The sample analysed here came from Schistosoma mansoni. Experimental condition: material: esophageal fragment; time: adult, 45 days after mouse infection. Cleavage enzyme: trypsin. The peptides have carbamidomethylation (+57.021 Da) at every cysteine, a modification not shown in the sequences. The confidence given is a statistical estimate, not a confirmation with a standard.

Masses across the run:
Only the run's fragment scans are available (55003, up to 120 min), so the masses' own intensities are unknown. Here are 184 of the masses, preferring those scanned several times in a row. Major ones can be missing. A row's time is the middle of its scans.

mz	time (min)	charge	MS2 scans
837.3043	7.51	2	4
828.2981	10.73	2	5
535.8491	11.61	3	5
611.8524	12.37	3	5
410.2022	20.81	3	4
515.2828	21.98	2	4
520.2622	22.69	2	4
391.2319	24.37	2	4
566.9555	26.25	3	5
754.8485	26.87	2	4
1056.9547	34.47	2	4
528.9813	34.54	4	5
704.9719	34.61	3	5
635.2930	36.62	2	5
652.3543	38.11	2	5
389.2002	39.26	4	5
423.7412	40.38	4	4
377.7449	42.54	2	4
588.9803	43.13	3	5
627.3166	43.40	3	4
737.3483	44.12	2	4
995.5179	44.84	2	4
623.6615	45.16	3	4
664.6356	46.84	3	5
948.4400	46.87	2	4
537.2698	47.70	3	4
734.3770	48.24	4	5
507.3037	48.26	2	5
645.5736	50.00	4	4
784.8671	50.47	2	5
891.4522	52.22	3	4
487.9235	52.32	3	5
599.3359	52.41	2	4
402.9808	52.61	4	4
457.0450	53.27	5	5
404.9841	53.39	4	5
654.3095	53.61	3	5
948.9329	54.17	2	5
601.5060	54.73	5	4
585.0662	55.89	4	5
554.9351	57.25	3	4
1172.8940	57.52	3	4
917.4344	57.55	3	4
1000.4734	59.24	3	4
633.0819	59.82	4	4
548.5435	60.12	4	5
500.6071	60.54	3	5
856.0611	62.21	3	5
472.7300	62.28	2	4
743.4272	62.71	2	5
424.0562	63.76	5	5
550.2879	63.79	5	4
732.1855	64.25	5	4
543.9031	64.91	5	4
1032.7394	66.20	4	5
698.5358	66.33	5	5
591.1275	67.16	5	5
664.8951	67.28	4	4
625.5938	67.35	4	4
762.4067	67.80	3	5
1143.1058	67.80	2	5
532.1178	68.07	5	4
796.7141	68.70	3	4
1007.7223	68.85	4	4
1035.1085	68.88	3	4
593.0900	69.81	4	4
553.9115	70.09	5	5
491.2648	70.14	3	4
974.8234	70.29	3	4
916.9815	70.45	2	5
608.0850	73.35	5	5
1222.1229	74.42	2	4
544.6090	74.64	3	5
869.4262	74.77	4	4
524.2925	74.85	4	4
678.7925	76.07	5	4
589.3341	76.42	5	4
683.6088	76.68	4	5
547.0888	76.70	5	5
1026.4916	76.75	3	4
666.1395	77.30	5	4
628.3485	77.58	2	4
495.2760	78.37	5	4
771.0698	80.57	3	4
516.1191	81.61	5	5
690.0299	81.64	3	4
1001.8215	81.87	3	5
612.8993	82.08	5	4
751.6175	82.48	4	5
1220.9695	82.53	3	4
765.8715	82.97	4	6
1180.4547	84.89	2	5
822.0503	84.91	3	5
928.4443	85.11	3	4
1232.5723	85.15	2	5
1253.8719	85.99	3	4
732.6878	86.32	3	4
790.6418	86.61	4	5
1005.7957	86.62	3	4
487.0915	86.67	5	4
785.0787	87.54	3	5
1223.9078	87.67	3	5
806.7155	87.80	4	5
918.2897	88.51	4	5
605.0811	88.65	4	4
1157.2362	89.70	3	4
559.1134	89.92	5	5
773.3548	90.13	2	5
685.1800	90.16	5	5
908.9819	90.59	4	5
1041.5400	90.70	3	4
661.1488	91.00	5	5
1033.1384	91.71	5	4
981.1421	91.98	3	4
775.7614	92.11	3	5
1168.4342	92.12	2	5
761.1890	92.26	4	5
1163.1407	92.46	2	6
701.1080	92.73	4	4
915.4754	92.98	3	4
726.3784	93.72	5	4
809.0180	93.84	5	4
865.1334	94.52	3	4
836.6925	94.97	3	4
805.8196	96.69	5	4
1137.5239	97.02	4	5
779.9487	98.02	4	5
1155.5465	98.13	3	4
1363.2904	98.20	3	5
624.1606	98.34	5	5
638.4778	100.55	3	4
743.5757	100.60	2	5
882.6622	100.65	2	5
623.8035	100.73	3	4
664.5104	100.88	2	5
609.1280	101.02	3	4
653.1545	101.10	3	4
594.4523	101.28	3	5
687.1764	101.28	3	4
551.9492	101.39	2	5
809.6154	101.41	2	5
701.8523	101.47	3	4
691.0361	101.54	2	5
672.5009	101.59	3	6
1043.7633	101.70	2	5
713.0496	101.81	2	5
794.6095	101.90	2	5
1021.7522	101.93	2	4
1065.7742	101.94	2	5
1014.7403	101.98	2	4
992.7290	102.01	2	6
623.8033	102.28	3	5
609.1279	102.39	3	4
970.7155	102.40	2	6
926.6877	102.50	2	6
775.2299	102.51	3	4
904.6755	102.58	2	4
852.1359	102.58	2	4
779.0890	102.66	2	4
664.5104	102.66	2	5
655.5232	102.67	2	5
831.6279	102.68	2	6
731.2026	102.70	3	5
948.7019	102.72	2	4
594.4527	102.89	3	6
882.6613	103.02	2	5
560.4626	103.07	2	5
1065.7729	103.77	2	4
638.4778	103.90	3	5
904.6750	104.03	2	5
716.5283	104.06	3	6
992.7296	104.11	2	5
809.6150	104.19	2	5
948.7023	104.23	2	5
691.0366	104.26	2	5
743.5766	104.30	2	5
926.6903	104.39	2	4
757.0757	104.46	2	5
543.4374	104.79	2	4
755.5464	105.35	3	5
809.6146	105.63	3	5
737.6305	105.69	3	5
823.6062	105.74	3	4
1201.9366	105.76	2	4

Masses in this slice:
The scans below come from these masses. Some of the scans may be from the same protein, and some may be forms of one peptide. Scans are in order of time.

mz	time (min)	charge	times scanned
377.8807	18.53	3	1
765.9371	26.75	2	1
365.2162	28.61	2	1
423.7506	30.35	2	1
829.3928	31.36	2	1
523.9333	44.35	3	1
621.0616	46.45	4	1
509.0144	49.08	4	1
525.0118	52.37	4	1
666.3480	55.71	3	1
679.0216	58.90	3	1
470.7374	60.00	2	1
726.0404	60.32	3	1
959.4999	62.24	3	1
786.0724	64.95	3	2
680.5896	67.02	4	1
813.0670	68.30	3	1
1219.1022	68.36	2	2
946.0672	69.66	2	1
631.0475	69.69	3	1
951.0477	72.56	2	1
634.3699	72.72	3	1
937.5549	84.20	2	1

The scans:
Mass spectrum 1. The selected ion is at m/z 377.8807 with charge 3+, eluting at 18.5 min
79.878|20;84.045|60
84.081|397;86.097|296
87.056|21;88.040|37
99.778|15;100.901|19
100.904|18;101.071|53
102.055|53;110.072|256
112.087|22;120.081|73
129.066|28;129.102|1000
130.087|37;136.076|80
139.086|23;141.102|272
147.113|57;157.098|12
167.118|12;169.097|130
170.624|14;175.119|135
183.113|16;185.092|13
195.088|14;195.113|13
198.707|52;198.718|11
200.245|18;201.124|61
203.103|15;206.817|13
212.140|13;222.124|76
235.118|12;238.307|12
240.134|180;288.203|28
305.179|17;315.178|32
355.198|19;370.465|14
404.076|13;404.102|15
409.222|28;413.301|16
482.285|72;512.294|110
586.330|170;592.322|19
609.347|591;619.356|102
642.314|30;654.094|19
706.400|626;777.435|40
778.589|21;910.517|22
Fragment annotation: 175.119 y1, 288.203 y2, 512.294 y4, 609.347 y5, 305.179 y5²⁺, 706.400 y6, 777.435 y7, 355.198 b3, 592.322 y5-NH3, 240.134 b2-H2O, 169.097 b3-H2O²⁺, 102.055 a1, 157.098 internal PS-CO, 167.118 internal PP-CO, 185.092 internal PS, 195.113 internal PP, 84.045 imm. E-H2O, 84.081 imm. K-NH3, 86.097 imm. L/I, 110.072 imm. H, 112.087 imm. R-NH3
Call: EKPAPPSHLR
P(correct): 99%
Also possible: n/a
Source protein: Titin (A0A5K4F423)

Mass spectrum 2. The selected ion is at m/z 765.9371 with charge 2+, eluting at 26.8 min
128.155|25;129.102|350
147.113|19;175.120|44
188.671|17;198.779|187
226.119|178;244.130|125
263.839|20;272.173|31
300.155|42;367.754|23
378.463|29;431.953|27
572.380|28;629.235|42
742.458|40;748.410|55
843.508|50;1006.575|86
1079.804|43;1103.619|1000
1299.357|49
Fragment annotation: 175.120 y1, 272.173 y2, 742.458 y6, 843.508 y7, 1006.575 y8, 1103.619 y9, 300.155 b3, 244.130 internal DK
Call: IADKPYTTLQKPR
P(correct): 99%
Also possible: n/a
Source protein: Titin (A0A5K4F423)

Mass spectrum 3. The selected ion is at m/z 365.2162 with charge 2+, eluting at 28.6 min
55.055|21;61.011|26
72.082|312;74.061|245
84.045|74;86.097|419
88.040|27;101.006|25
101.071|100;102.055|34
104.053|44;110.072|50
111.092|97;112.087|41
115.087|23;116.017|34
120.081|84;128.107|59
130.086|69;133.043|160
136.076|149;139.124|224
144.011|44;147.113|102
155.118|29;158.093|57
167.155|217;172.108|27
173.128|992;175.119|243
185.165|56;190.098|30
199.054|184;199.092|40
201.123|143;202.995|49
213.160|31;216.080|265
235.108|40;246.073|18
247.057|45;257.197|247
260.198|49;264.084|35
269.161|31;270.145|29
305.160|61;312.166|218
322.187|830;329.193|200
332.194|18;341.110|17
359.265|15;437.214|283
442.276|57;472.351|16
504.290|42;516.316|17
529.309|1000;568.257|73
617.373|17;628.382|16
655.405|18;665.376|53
Fragment annotation: 175.119 y1, 329.193 y3, 442.276 y4, 529.309 y5, 628.382 y6, 201.123 b2, 158.093 y1-NH3, 312.166 y3-NH3, 270.145 b3-H2O, 74.061 a1, 173.128 a2, 72.082 imm. V, 86.097 imm. L/I, 112.087 imm. R-NH3
Call: TVSLPGR
P(correct): 99%
Also possible: n/a
Source protein: Titin (A0A5K4F423)

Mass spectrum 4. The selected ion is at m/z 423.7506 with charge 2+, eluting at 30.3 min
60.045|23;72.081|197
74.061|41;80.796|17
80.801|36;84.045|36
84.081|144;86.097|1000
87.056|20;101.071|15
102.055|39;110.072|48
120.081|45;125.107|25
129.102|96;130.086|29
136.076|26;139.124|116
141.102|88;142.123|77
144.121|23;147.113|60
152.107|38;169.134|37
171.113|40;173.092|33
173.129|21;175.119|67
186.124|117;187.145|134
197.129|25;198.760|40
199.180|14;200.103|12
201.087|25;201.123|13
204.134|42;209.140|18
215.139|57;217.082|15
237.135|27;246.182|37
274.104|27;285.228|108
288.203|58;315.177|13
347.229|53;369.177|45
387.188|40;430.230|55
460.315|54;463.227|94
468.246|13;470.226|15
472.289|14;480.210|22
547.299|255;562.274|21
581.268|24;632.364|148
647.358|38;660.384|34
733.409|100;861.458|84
Fragment annotation: 147.113 y1, 246.182 y2, 347.229 y3, 460.315 y4, 632.364 y6, 733.409 y7, 215.139 b2, 387.188 b4, 129.102 y1-H2O, 130.086 y1-NH3, 197.129 b2-H2O, 369.177 b4-H2O, 187.145 a2, 173.129 internal TV-CO, 201.123 internal TV, 274.104 internal TGD, 72.081 imm. V, 74.061 imm. T, 84.081 imm. K-NH3, 86.097 imm. L/I
Call: LTGDLTVK
P(correct): 99%
Also possible: n/a
Source protein: Titin (A0A5K4F423)

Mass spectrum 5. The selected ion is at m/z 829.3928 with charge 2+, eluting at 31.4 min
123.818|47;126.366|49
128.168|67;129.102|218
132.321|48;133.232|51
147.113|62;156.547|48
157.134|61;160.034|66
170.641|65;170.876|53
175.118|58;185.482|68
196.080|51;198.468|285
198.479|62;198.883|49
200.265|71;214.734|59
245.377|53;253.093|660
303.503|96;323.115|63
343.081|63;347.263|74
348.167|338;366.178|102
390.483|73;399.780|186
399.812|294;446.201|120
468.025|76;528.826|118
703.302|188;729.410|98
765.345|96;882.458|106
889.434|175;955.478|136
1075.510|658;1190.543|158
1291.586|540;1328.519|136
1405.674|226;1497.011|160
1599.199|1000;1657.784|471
Fragment annotation: 175.118 y1, 889.434 y7, 1075.510 y8, 1190.543 y9, 1291.586 y10, 253.093 b2, 366.178 b3, 348.167 b3-H2O
Call: HDITDWEQEKAER at M+1
P(correct): 90%
Also possible: n/a
Source protein: Titin (A0A5K4F423)

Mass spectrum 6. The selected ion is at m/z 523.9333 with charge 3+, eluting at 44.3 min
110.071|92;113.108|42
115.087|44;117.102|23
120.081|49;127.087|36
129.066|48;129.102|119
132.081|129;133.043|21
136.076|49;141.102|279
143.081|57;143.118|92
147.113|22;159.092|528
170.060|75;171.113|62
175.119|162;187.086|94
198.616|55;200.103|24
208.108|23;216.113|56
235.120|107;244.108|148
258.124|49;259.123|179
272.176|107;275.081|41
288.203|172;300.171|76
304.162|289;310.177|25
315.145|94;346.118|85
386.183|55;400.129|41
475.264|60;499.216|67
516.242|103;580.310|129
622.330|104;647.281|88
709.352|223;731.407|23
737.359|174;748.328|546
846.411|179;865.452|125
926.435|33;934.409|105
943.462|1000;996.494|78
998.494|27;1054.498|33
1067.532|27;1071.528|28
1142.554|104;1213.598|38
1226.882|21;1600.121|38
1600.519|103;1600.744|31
Fragment annotation: 175.119 y1, 288.203 y2, 580.310 y4, 709.352 y5, 846.411 y6, 943.462 y7, 1071.528 y8, 1142.554 y9, 1213.598 y10, 171.113 b2, 926.435 y7-NH3, 1054.498 y8-NH3, 143.118 a2, 115.087 internal AA-CO, 143.081 internal AA, 200.103 internal AQ, 216.113 internal GW-CO, 235.120 internal PH, 244.108 internal GW, 258.124 internal WA, 315.145 internal GWA, 386.183 internal GWAA, 110.071 imm. H, 136.076 imm. Y, 159.092 imm. W
Call: LGWAAQPHEYELR
P(correct): 99%
Also possible: n/a
Source protein: Titin (A0A5K4F423)
Probably co-isolated: IWTMPDER (2+, m/z 524.25): 300.171 b2, 304.162 y2, 516.242 y4, 647.281 y5, 748.328 y6, 934.409 y7

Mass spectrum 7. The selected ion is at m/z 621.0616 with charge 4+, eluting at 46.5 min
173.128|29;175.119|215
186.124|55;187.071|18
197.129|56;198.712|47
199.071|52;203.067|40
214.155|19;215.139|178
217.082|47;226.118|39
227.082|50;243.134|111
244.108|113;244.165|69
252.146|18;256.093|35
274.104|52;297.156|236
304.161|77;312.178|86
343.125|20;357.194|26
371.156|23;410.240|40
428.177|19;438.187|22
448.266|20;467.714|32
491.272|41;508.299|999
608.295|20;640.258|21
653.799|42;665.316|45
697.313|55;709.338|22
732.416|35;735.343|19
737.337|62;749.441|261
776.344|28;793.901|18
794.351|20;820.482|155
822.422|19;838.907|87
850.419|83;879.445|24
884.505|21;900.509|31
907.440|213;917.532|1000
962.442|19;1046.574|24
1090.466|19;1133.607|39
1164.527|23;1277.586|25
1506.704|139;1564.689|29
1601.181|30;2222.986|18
Fragment annotation: 175.119 y1, 312.178 y2, 508.299 y4, 749.441 y6, 820.482 y7, 917.532 y8, 1046.574 y9, 1133.607 y10, 243.134 b2, 737.337 b6, 850.419 b7, 907.440 b8, 1277.586 b12, 1564.689 b15, 491.272 y4-NH3, 732.416 y6-NH3, 900.509 y8-NH3, 215.139 a2, 709.338 a6, 822.422 a7, 879.445 a8, 187.071 internal DA, 197.129 internal PV, 199.071 internal SE-H2O, 203.067 internal SD, 217.082 internal SE, 226.118 internal GPA, 256.093 internal ASD-H2O, 274.104 internal ASD, 297.156 internal PAQ, 371.156 internal PASD, 410.240 internal PAQL, 438.187 internal NWH
Call: LENWHGLGPASDASEPAQLPVHR
P(correct): 99%
Also possible: n/a
Source protein: Titin (A0A5K4F423)

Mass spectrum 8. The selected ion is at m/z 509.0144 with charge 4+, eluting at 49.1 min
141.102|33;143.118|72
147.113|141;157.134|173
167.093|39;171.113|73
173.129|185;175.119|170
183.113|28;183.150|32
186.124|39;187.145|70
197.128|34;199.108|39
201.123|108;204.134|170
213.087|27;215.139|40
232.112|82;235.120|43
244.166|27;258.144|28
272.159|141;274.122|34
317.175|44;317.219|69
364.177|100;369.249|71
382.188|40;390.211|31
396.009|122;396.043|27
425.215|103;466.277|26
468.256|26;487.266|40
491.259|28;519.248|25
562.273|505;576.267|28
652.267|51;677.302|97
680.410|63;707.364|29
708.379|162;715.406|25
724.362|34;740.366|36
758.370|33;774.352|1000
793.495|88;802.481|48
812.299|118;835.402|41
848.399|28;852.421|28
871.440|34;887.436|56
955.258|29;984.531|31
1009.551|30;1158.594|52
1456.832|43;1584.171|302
Fragment annotation: 175.119 y1, 425.215 y3, 562.273 y4, 677.302 y5, 774.352 y6, 887.436 y7, 1158.594 y10, 235.120 b2, 382.188 b3, 519.248 b4, 576.267 b5, 491.259 b14³⁺, 364.177 b3-H2O, 758.370 b7-H2O, 143.118 internal GL-CO, 171.113 internal GL, 173.129 internal VT-CO, 183.113 internal VT-H2O, 201.123 internal VT, 213.087 internal PD, 258.144 internal GVT, 272.159 internal TGL
Call: HPFHGVTVTGLLPDHSYR
P(correct): 99%
Also possible: n/a
Source protein: Titin (A0A5K4F423)

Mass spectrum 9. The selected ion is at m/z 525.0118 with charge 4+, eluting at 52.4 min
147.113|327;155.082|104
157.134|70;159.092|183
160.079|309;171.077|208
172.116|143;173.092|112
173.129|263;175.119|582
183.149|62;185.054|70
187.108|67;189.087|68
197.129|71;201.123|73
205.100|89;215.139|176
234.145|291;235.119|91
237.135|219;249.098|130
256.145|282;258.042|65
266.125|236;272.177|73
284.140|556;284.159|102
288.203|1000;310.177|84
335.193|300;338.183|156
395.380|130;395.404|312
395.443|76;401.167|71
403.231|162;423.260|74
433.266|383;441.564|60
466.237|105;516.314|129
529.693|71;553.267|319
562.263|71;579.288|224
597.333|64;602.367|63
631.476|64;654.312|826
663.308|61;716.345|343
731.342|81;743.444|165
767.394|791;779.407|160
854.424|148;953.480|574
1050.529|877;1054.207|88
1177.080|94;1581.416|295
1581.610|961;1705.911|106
Fragment annotation: 147.113 y1, 234.145 y2, 335.193 y3, 466.237 y4, 553.267 y5, 654.312 y6, 767.394 y7, 953.480 y8, 1050.529 y9, 235.119 b4²⁺, 159.092 y3-H2O²⁺, 205.100 a2, 338.183 internal TVH, 716.345 internal PWITSM
Call: MTVHQALEHPWITSMTSK
P(correct): 99%
Also possible: n/a
Source protein: Titin (A0A5K4F423)

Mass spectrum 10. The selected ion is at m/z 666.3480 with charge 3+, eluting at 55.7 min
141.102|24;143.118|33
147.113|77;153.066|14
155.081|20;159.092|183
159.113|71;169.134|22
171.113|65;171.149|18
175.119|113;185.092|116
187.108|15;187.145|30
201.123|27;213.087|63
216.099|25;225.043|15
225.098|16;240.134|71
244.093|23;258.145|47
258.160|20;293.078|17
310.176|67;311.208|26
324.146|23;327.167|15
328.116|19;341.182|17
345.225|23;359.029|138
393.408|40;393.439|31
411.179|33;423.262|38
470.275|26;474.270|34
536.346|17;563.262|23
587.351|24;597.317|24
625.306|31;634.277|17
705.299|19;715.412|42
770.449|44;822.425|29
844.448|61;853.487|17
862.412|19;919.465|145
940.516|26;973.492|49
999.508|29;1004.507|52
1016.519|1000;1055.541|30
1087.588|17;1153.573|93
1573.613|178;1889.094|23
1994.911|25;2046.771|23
Fragment annotation: 175.119 y1, 822.425 y8, 919.465 y9, 1016.519 y10, 1153.573 y11, 171.113 b2, 258.145 b3, 844.448 b8, 240.134 b3-H2O, 143.118 a2, 159.113 internal SV-CO, 187.108 internal SV, 201.123 internal VT, 324.146 internal WH, 411.179 internal SWH, 159.092 imm. W
Call: LGSVTLSWHPPAGMSSTLR
P(correct): 90%
Also possible: n/a
Source protein: Titin (A0A5K4F423)
Probably co-isolated: DPDSM[Oxidation]SFLLYK (2+, m/z 666.31): 147.113 y1, 213.087 b2, 310.176 y2, 328.116 b3, 423.262 y3, 536.346 y4, 770.449 y6, 1004.507 y8

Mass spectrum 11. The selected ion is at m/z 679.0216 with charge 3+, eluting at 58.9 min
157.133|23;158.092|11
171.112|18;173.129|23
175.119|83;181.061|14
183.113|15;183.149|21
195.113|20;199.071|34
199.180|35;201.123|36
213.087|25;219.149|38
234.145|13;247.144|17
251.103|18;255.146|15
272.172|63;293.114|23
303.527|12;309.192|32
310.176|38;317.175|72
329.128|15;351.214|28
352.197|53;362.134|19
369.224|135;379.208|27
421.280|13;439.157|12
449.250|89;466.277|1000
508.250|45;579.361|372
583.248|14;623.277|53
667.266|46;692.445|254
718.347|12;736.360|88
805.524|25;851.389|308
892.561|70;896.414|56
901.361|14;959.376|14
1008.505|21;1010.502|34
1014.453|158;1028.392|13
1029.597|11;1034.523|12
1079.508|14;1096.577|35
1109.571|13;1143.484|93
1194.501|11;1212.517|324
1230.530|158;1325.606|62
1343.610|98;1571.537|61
Fragment annotation: 175.119 y1, 272.172 y2, 369.224 y3, 466.277 y4, 579.361 y5, 692.445 y6, 805.524 y7, 892.561 y8, 379.208 b4, 508.250 b5, 623.277 b6, 736.360 b7, 851.389 b8, 1014.453 b9, 1143.484 b10, 1230.530 b11, 1343.610 b12, 158.092 y1-NH3, 255.146 y2-NH3, 351.214 y3-H2O, 352.197 y3-NH3, 449.250 y4-NH3, 718.347 b7-H2O, 1212.517 b11-H2O, 1325.606 b12-H2O, 157.133 a2, 171.112 internal IG, 173.129 internal SL-CO, 183.113 internal SL-H2O, 195.113 internal PP, 201.123 internal SL, 293.114 internal YE, 421.280 internal IIPP, 439.157 internal GHED
Call: AIGHEDIDYESLIIPPPR
P(correct): 99%
Also possible: n/a
Source protein: Titin (A0A5K4F423)

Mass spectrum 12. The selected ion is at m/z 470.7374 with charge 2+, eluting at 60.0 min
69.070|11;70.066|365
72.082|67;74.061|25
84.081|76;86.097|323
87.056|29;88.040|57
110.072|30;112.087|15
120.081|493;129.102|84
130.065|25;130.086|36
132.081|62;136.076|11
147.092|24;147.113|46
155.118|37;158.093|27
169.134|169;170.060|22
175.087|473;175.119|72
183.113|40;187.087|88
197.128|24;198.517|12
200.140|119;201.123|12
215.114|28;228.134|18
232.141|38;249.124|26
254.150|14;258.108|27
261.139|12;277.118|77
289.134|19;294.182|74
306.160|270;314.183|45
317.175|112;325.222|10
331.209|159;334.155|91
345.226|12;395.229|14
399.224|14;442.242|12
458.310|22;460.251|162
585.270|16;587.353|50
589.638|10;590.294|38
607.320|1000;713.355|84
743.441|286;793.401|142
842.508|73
Fragment annotation: 175.119 y1, 232.141 y2, 331.209 y3, 460.251 y4, 607.320 y5, 793.401 y6, 334.155 b2, 158.093 y1-NH3, 215.114 y2-NH3, 314.183 y3-NH3, 442.242 y4-H2O, 590.294 y5-NH3, 306.160 a2, 249.124 internal FE-CO, 277.118 internal FE, 72.082 imm. V, 112.087 imm. R-NH3, 120.081 imm. F
Call: FWFEVGR
P(correct): 99%
Also possible: n/a
Source protein: Titin (A0A5K4F423)

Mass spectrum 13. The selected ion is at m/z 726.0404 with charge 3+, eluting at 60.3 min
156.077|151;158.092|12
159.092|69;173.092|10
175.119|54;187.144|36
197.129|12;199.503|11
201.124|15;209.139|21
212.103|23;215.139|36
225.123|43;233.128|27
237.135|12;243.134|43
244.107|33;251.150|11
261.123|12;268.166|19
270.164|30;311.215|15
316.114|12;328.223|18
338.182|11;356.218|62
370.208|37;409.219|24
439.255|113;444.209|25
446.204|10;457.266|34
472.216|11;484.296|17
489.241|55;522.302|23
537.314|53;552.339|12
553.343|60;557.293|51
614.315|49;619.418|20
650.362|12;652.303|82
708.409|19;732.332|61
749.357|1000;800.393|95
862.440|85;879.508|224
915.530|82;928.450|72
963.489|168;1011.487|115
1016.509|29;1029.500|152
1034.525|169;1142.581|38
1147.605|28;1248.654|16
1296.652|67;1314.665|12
Fragment annotation: 175.119 y1, 489.241 y4, 652.303 y5, 749.357 y6, 862.440 y7, 963.489 y8, 1034.525 y9, 1147.605 y10, 1248.654 y11, 444.209 b4, 557.293 b5, 614.315 b6, 800.393 b7, 928.450 b8, 1029.500 b9, 1142.581 b10, 1314.665 b12, 158.092 y1-NH3, 472.216 y4-NH3, 732.332 y6-NH3, 1016.509 y9-H2O, 1011.487 b9-H2O, 1296.652 b12-H2O, 173.092 internal AT, 187.144 internal TL-CO, 197.129 internal TL-H2O, 215.139 internal TL, 233.128 internal PY-CO, 244.107 internal GW, 261.123 internal PY, 316.114 internal AED, 446.204 internal PYGQ, 159.092 imm. W
Call: KAEDIGWQTLATLPYGQER
P(correct): 99%
Also possible: n/a
Source protein: Titin (A0A5K4F423)

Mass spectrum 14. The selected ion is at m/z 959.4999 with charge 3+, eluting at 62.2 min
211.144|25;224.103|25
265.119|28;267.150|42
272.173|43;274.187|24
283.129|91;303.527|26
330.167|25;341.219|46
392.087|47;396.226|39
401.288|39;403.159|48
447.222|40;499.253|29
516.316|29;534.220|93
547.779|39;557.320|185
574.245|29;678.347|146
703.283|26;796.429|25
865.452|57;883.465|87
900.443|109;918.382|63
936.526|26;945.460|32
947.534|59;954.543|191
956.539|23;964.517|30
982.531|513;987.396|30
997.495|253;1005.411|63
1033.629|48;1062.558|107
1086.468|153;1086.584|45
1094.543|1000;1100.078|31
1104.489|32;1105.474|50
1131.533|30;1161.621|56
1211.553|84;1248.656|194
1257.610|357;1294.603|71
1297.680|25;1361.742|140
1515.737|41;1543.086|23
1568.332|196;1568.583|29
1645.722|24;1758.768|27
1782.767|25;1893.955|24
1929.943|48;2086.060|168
Fragment annotation: 283.129 y2, 678.347 y6, 947.534 y8, 1062.558 y9, 1161.621 y10, 1248.656 y11, 1361.742 y12, 796.429 b8, 883.465 b9, 982.531 b10, 1515.737 b15, 1929.943 b19, 2086.060 b20, 1100.078 b21²⁺, 1297.680 b25²⁺, 265.119 y2-H2O, 865.452 b9-H2O, 964.517 b10-H2O, 330.167 internal EIS, 396.226 internal PLGQ, 534.220 internal PGSYE
Call: RPAAISAESVPGSYEISVDRLPLGQTY
P(correct): 90%
Also possible: n/a
Source protein: Titin (A0A5K4F423)

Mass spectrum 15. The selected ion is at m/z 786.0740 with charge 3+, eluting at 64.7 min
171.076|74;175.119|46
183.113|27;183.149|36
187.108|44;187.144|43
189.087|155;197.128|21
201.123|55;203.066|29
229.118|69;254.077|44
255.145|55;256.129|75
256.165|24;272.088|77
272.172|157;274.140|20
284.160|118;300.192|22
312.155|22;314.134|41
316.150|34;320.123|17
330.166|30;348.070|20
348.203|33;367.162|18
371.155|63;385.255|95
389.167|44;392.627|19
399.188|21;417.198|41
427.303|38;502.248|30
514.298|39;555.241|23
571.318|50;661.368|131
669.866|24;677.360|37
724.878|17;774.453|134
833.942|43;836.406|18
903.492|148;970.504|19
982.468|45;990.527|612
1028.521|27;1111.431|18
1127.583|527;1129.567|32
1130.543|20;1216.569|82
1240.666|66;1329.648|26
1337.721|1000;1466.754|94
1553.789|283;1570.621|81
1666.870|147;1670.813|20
Fragment annotation: 175.119 y1, 272.172 y2, 385.255 y3, 514.298 y4, 661.368 y5, 774.453 y6, 903.492 y7, 990.527 y8, 1127.583 y9, 1240.666 y10, 1337.721 y11, 1466.754 y12, 1553.789 y13, 1666.870 y14, 833.942 y14²⁺, 970.504 y17²⁺, 189.087 b2, 417.198 b4, 255.145 y2-NH3, 724.878 y12-H2O²⁺, 171.076 b2-H2O, 284.160 b3-H2O, 399.188 b4-H2O, 183.113 internal LS-H2O, 187.108 internal SV, 201.123 internal LS, 203.066 internal DS, 229.118 internal ID, 256.129 internal SSV-H2O, 274.140 internal SSV, 300.192 internal SVL, 312.155 internal TID-H2O, 314.134 internal SEP, 316.150 internal IDS, 330.166 internal TID, 348.203 internal PIH, 389.167 internal DSSV, 677.360 internal PIHSEI
Call: STIDSSVLSEPIHSEIFEIPR
P(correct): 99%
Also possible: n/a
Source protein: Titin (A0A5K4F423)

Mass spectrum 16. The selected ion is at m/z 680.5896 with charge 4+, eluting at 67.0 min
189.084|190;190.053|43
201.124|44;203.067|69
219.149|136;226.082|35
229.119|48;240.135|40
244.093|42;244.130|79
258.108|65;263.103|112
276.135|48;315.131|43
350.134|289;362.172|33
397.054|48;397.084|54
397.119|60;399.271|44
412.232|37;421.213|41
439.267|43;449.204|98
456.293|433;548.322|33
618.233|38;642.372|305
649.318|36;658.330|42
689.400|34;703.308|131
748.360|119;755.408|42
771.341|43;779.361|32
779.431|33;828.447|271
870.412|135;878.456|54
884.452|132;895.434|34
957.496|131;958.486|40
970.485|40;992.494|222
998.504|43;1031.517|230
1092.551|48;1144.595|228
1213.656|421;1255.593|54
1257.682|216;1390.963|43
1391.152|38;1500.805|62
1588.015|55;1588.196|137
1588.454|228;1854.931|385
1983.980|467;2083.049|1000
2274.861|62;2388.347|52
Fragment annotation: 456.293 y4, 642.372 y5, 828.447 y6, 957.496 y7, 1213.656 y9, 884.452 y13²⁺, 1854.931 y14, 1983.980 y15, 992.494 y15²⁺, 2083.049 y16, 189.084 b2, 439.267 y4-NH3, 258.108 b3-H2O, 201.124 internal VE-CO, 203.067 internal SD, 229.119 internal VE, 244.130 internal DK, 263.103 internal DF, 350.134 internal SDF, 362.172 internal DFV, 449.204 internal SDFV
Call: STSDFVVESWRPDKQEWWPIAR
P(correct): 90%
Also possible: n/a
Source protein: Titin (A0A5K4F423)

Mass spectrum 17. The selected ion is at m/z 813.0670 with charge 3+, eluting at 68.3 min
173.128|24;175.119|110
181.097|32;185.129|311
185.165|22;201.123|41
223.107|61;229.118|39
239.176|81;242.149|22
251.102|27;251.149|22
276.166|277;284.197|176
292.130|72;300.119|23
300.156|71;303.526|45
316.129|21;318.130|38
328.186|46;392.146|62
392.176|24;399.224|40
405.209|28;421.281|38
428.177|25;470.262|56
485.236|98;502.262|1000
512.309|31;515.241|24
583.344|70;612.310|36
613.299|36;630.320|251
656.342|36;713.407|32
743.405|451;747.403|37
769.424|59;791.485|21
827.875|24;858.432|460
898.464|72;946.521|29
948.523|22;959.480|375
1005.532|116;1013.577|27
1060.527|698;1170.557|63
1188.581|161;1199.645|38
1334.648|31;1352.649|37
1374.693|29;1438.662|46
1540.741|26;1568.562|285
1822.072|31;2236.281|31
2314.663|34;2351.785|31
Fragment annotation: 175.119 y1, 276.166 y2, 405.209 y3, 502.262 y4, 630.320 y5, 743.405 y6, 858.432 y7, 959.480 y8, 1060.527 y9, 1188.581 y10, 185.129 b2, 284.197 b3, 512.309 b5, 583.344 b6, 769.424 b7, 898.464 b8, 485.236 y4-NH3, 612.310 y5-H2O, 613.299 y5-NH3, 201.123 internal LD-CO, 223.107 internal SY-CO, 229.118 internal LD, 242.149 internal LQ, 251.102 internal SY, 292.130 internal YQ, 300.119 internal ETS-H2O, 300.156 internal LDA, 316.129 internal WE, 318.130 internal ETS, 328.186 internal VLD, 399.224 internal AVLD
Call: LAVLDAWETSYQTTDLQPETR
P(correct): 99%
Also possible: n/a
Source protein: Titin (A0A5K4F423)

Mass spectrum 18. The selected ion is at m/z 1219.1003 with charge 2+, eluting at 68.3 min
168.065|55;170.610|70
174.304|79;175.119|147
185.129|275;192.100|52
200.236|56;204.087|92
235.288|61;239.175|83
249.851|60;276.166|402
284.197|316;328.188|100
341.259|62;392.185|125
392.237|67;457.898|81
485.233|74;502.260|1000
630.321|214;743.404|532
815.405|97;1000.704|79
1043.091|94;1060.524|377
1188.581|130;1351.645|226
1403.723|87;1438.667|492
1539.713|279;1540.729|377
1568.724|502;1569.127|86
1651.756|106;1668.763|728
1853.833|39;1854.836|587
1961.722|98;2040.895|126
The same neutral mass as scan 17, at another charge and at about the same time. Shared peaks include scan 17's b3, y1, y2, y4, y5, y6, y9 and y10.
Fragment annotation: 175.119 y1, 276.166 y2, 502.260 y4, 630.321 y5, 743.404 y6, 1060.524 y9, 1188.581 y10, 1351.645 y11, 1438.667 y12, 1539.713 y13, 1668.763 y14, 1854.836 y15, 2040.895 y17, 185.129 b2, 284.197 b3, 485.233 y4-NH3, 1651.756 y14-NH3, 328.188 internal VLD, 1540.729 y13 iso1
Call: LAVLDAWETSYQTTDLQPETR
P(correct): 99%
Also possible: n/a
Source protein: Titin (A0A5K4F423)

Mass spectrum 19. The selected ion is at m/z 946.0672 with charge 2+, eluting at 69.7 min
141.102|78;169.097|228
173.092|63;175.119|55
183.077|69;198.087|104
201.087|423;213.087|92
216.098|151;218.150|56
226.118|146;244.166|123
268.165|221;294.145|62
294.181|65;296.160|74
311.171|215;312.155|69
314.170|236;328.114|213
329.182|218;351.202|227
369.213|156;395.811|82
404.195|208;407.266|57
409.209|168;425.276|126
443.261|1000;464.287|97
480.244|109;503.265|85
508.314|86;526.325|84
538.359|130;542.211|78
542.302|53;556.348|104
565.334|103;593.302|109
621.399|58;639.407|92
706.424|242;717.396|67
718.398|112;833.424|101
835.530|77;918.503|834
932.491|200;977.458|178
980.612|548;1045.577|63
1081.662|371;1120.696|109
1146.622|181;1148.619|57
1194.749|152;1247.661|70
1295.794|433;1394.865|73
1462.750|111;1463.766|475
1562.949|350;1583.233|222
Fragment annotation: 218.150 y2, 443.261 y4, 556.348 y5, 980.612 y9, 1081.662 y10, 1194.749 y11, 1295.794 y12, 1394.865 y13, 1562.949 y15, 216.098 b2, 329.182 b3, 198.087 b2-H2O, 311.171 b3-H2O, 312.155 b3-NH3, 409.209 b4-NH3, 480.244 b5-NH3, 268.165 internal PAV, 369.213 internal SLPA, 425.276 internal ITPI, 538.359 internal PITLI
Call: QSLPAVTITPITLIPQAK
P(correct): 99%
Also possible: n/a
Source protein: Titin (A0A5K4F423)

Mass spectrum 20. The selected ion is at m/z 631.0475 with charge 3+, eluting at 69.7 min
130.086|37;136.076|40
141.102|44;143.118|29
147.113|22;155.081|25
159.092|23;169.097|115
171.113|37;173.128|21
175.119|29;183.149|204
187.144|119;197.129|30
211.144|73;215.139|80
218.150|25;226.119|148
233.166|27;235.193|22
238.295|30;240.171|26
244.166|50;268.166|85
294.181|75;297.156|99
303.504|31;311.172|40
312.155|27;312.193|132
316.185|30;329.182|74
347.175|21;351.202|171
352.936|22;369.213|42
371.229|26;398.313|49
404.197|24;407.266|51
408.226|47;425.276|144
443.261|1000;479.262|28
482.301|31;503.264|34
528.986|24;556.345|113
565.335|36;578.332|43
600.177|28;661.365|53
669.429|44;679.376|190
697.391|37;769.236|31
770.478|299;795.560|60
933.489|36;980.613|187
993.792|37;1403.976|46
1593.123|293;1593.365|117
Same neutral mass as scan 19, at another charge and at about the same time. Shared peaks include scan 19's b3, y2, y4, y5 and y9.
Fragment annotation: 147.113 y1, 218.150 y2, 443.261 y4, 556.345 y5, 669.429 y6, 770.478 y7, 980.613 y9, 329.182 b3, 697.391 b7, 130.086 y1-NH3, 482.301 y9-NH3²⁺, 311.172 b3-H2O, 312.155 b3-NH3, 408.226 b4-H2O, 479.262 b5-H2O, 578.332 b6-H2O, 679.376 b7-H2O, 141.102 internal PA-CO, 143.118 internal AV-CO, 169.097 internal PA, 171.113 internal AV, 183.149 internal LP-CO, 187.144 internal TI-CO, 197.129 internal TI-H2O, 211.144 internal LP, 215.139 internal TI, 226.119 internal PQ, 268.166 internal PAV, 294.181 internal ITP-H2O, 297.156 internal PQA, 312.193 internal ITP, 316.185 internal TIT, 369.213 internal SLPA, 425.276 internal ITPI
Call: QSLPAVTITPITLIPQAK
P(correct): 99%
Also possible: n/a
Source protein: Titin (A0A5K4F423)

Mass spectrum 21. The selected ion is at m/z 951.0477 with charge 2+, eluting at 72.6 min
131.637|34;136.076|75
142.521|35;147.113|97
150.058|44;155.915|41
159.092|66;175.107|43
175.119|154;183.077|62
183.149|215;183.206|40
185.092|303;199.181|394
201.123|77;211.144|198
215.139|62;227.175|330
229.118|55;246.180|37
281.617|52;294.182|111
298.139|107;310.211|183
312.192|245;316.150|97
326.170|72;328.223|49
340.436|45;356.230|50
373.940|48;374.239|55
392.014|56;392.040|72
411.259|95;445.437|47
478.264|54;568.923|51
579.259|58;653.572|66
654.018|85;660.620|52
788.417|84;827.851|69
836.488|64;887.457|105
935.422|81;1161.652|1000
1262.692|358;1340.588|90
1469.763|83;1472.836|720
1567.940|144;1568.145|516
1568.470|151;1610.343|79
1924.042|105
Fragment annotation: 147.113 y1, 246.180 y2, 374.239 y3, 836.488 y7, 1161.652 y10, 1262.692 y11, 1472.836 y13, 227.175 b2, 328.223 b3, 356.230 y3-H2O, 310.211 b3-H2O, 411.259 b4-H2O, 199.181 a2, 183.149 internal PI-CO, 201.123 internal IS, 211.144 internal PI, 215.139 internal IT, 229.118 internal DI, 294.182 internal TPI-H2O, 298.139 internal DIS-H2O, 312.192 internal TPI, 316.150 internal DIS, 326.170 internal PDI, 136.076 imm. Y
Call: LITTPITPDISYLVQVK
P(correct): 90%
Also possible: n/a
Source protein: Titin (A0A5K4F423)

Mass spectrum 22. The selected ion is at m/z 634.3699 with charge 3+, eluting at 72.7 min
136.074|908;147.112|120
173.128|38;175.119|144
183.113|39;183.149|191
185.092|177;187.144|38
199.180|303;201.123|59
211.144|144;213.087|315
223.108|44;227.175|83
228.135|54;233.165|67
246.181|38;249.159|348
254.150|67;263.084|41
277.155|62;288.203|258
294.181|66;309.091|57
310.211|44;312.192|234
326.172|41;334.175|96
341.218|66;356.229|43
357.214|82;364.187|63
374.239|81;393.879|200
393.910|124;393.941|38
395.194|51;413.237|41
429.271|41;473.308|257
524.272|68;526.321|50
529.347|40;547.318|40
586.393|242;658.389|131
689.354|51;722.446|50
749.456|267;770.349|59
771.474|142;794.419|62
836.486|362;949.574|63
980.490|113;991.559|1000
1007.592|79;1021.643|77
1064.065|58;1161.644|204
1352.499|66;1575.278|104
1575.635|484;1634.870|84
The same neutral mass as scan 21, in a different charge state and at about the same time. Shared peaks include that scan's b2, y1, y2, y3, y7 and y10.
Fragment annotation: 147.112 y1, 246.181 y2, 374.239 y3, 473.308 y4, 586.393 y5, 749.456 y6, 836.486 y7, 949.574 y8, 1161.644 y10, 227.175 b2, 429.271 b4, 526.321 b5, 356.229 y3-H2O, 357.214 y3-NH3, 310.211 b3-H2O, 722.446 b7-H2O, 199.180 a2, 294.181 internal TPI-H2O, 312.192 internal TPI, 326.172 internal PDI, 341.218 internal LVQ, 364.187 internal ISY, 413.237 internal ITTP, 524.272 internal PITPD, 689.354 internal PDISYL, 136.074 imm. Y
Call: LITTPITPDISYLVQVK
P(correct): 99%
Also possible: n/a
Source protein: Titin (A0A5K4F423)

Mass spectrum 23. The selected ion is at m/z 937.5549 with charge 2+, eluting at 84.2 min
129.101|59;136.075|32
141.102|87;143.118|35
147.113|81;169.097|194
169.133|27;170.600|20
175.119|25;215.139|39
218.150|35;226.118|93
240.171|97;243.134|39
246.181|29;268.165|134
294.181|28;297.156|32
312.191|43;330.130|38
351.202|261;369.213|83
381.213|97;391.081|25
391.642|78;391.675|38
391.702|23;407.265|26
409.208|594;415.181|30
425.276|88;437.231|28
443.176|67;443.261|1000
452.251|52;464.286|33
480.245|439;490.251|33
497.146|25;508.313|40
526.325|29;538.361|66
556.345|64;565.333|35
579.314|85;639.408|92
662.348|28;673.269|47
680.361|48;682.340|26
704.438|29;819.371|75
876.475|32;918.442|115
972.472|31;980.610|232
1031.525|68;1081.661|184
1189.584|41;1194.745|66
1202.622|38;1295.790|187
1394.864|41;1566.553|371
Against scan 19, this peptide measures about 17.02 Da lighter. The peaks in common include scan 19's y2, y4, y5, y9, y10, y11, y12 and y13.
Fragment annotation: 147.113 y1, 218.150 y2, 443.261 y4, 556.345 y5, 980.610 y9, 1081.661 y10, 1194.745 y11, 1295.790 y12, 1394.864 y13, 409.208 b4, 480.245 b5, 579.314 b6, 680.361 b7, 129.101 y1-H2O, 662.348 b7-H2O, 876.475 b9-H2O, 381.213 a4, 452.251 a5, 141.102 internal PA-CO, 169.097 internal PA, 215.139 internal TI, 226.118 internal PQ, 268.165 internal PAV, 294.181 internal ITP-H2O, 297.156 internal PQA, 312.191 internal ITP, 369.213 internal SLPA, 425.276 internal ITPI, 538.361 internal PITLI
Call: [Gln->pyro-Glu]-QSLPAVTITPITLIPQAK
P(correct): 95%
Also possible: n/a
Source protein: Titin (A0A5K4F423)

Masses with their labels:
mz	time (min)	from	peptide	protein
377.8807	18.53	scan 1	EKPAPPSHLR	Titin (A0A5K4F423)
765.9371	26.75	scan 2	IADKPYTTLQKPR	Titin (A0A5K4F423)
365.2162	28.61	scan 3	TVSLPGR	Titin (A0A5K4F423)
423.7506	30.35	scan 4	LTGDLTVK	Titin (A0A5K4F423)
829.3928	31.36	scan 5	HDITDWEQEKAER at M+1	Titin (A0A5K4F423)
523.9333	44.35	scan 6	LGWAAQPHEYELR	Titin (A0A5K4F423)
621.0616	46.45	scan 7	LENWHGLGPASDASEPAQLPVHR	Titin (A0A5K4F423)
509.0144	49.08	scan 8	HPFHGVTVTGLLPDHSYR	Titin (A0A5K4F423)
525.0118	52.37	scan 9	MTVHQALEHPWITSMTSK	Titin (A0A5K4F423)
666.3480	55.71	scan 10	LGSVTLSWHPPAGMSSTLR	Titin (A0A5K4F423)
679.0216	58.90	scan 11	AIGHEDIDYESLIIPPPR	Titin (A0A5K4F423)
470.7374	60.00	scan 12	FWFEVGR	Titin (A0A5K4F423)
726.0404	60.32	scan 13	KAEDIGWQTLATLPYGQER	Titin (A0A5K4F423)
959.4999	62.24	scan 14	RPAAISAESVPGSYEISVDRLPLGQTY	Titin (A0A5K4F423)
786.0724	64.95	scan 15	STIDSSVLSEPIHSEIFEIPR	Titin (A0A5K4F423)
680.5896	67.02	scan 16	STSDFVVESWRPDKQEWWPIAR	Titin (A0A5K4F423)
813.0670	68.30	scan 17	LAVLDAWETSYQTTDLQPETR	Titin (A0A5K4F423)
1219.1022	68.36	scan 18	LAVLDAWETSYQTTDLQPETR	Titin (A0A5K4F423)
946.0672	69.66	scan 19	QSLPAVTITPITLIPQAK	Titin (A0A5K4F423)
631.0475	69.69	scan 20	QSLPAVTITPITLIPQAK	Titin (A0A5K4F423)
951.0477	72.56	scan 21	LITTPITPDISYLVQVK	Titin (A0A5K4F423)
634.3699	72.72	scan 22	LITTPITPDISYLVQVK	Titin (A0A5K4F423)
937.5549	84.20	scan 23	[Gln->pyro-Glu]-QSLPAVTITPITLIPQAK	Titin (A0A5K4F423)

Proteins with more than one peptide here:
- Scans 1, 2, 3, 4, 5, 6, 7, 8, 9, 10, 11, 12, 13, 14, 15, 16, 17, 18, 19, 20, 21, 22 and 23: 19 peptides of Titin (A0A5K4F423). These scans cover residues 6127-6162, 6230-6236, 6275-6342, 6375-6384, 6443-6463, 6492-6512, 6520-6527, 6579-6596, 6622-6639, 6690-6696, 7014-7031, 7138-7150, 7242-7254, 7329-7351, 7460-7472 and 7663-7680 of its 8564 residues.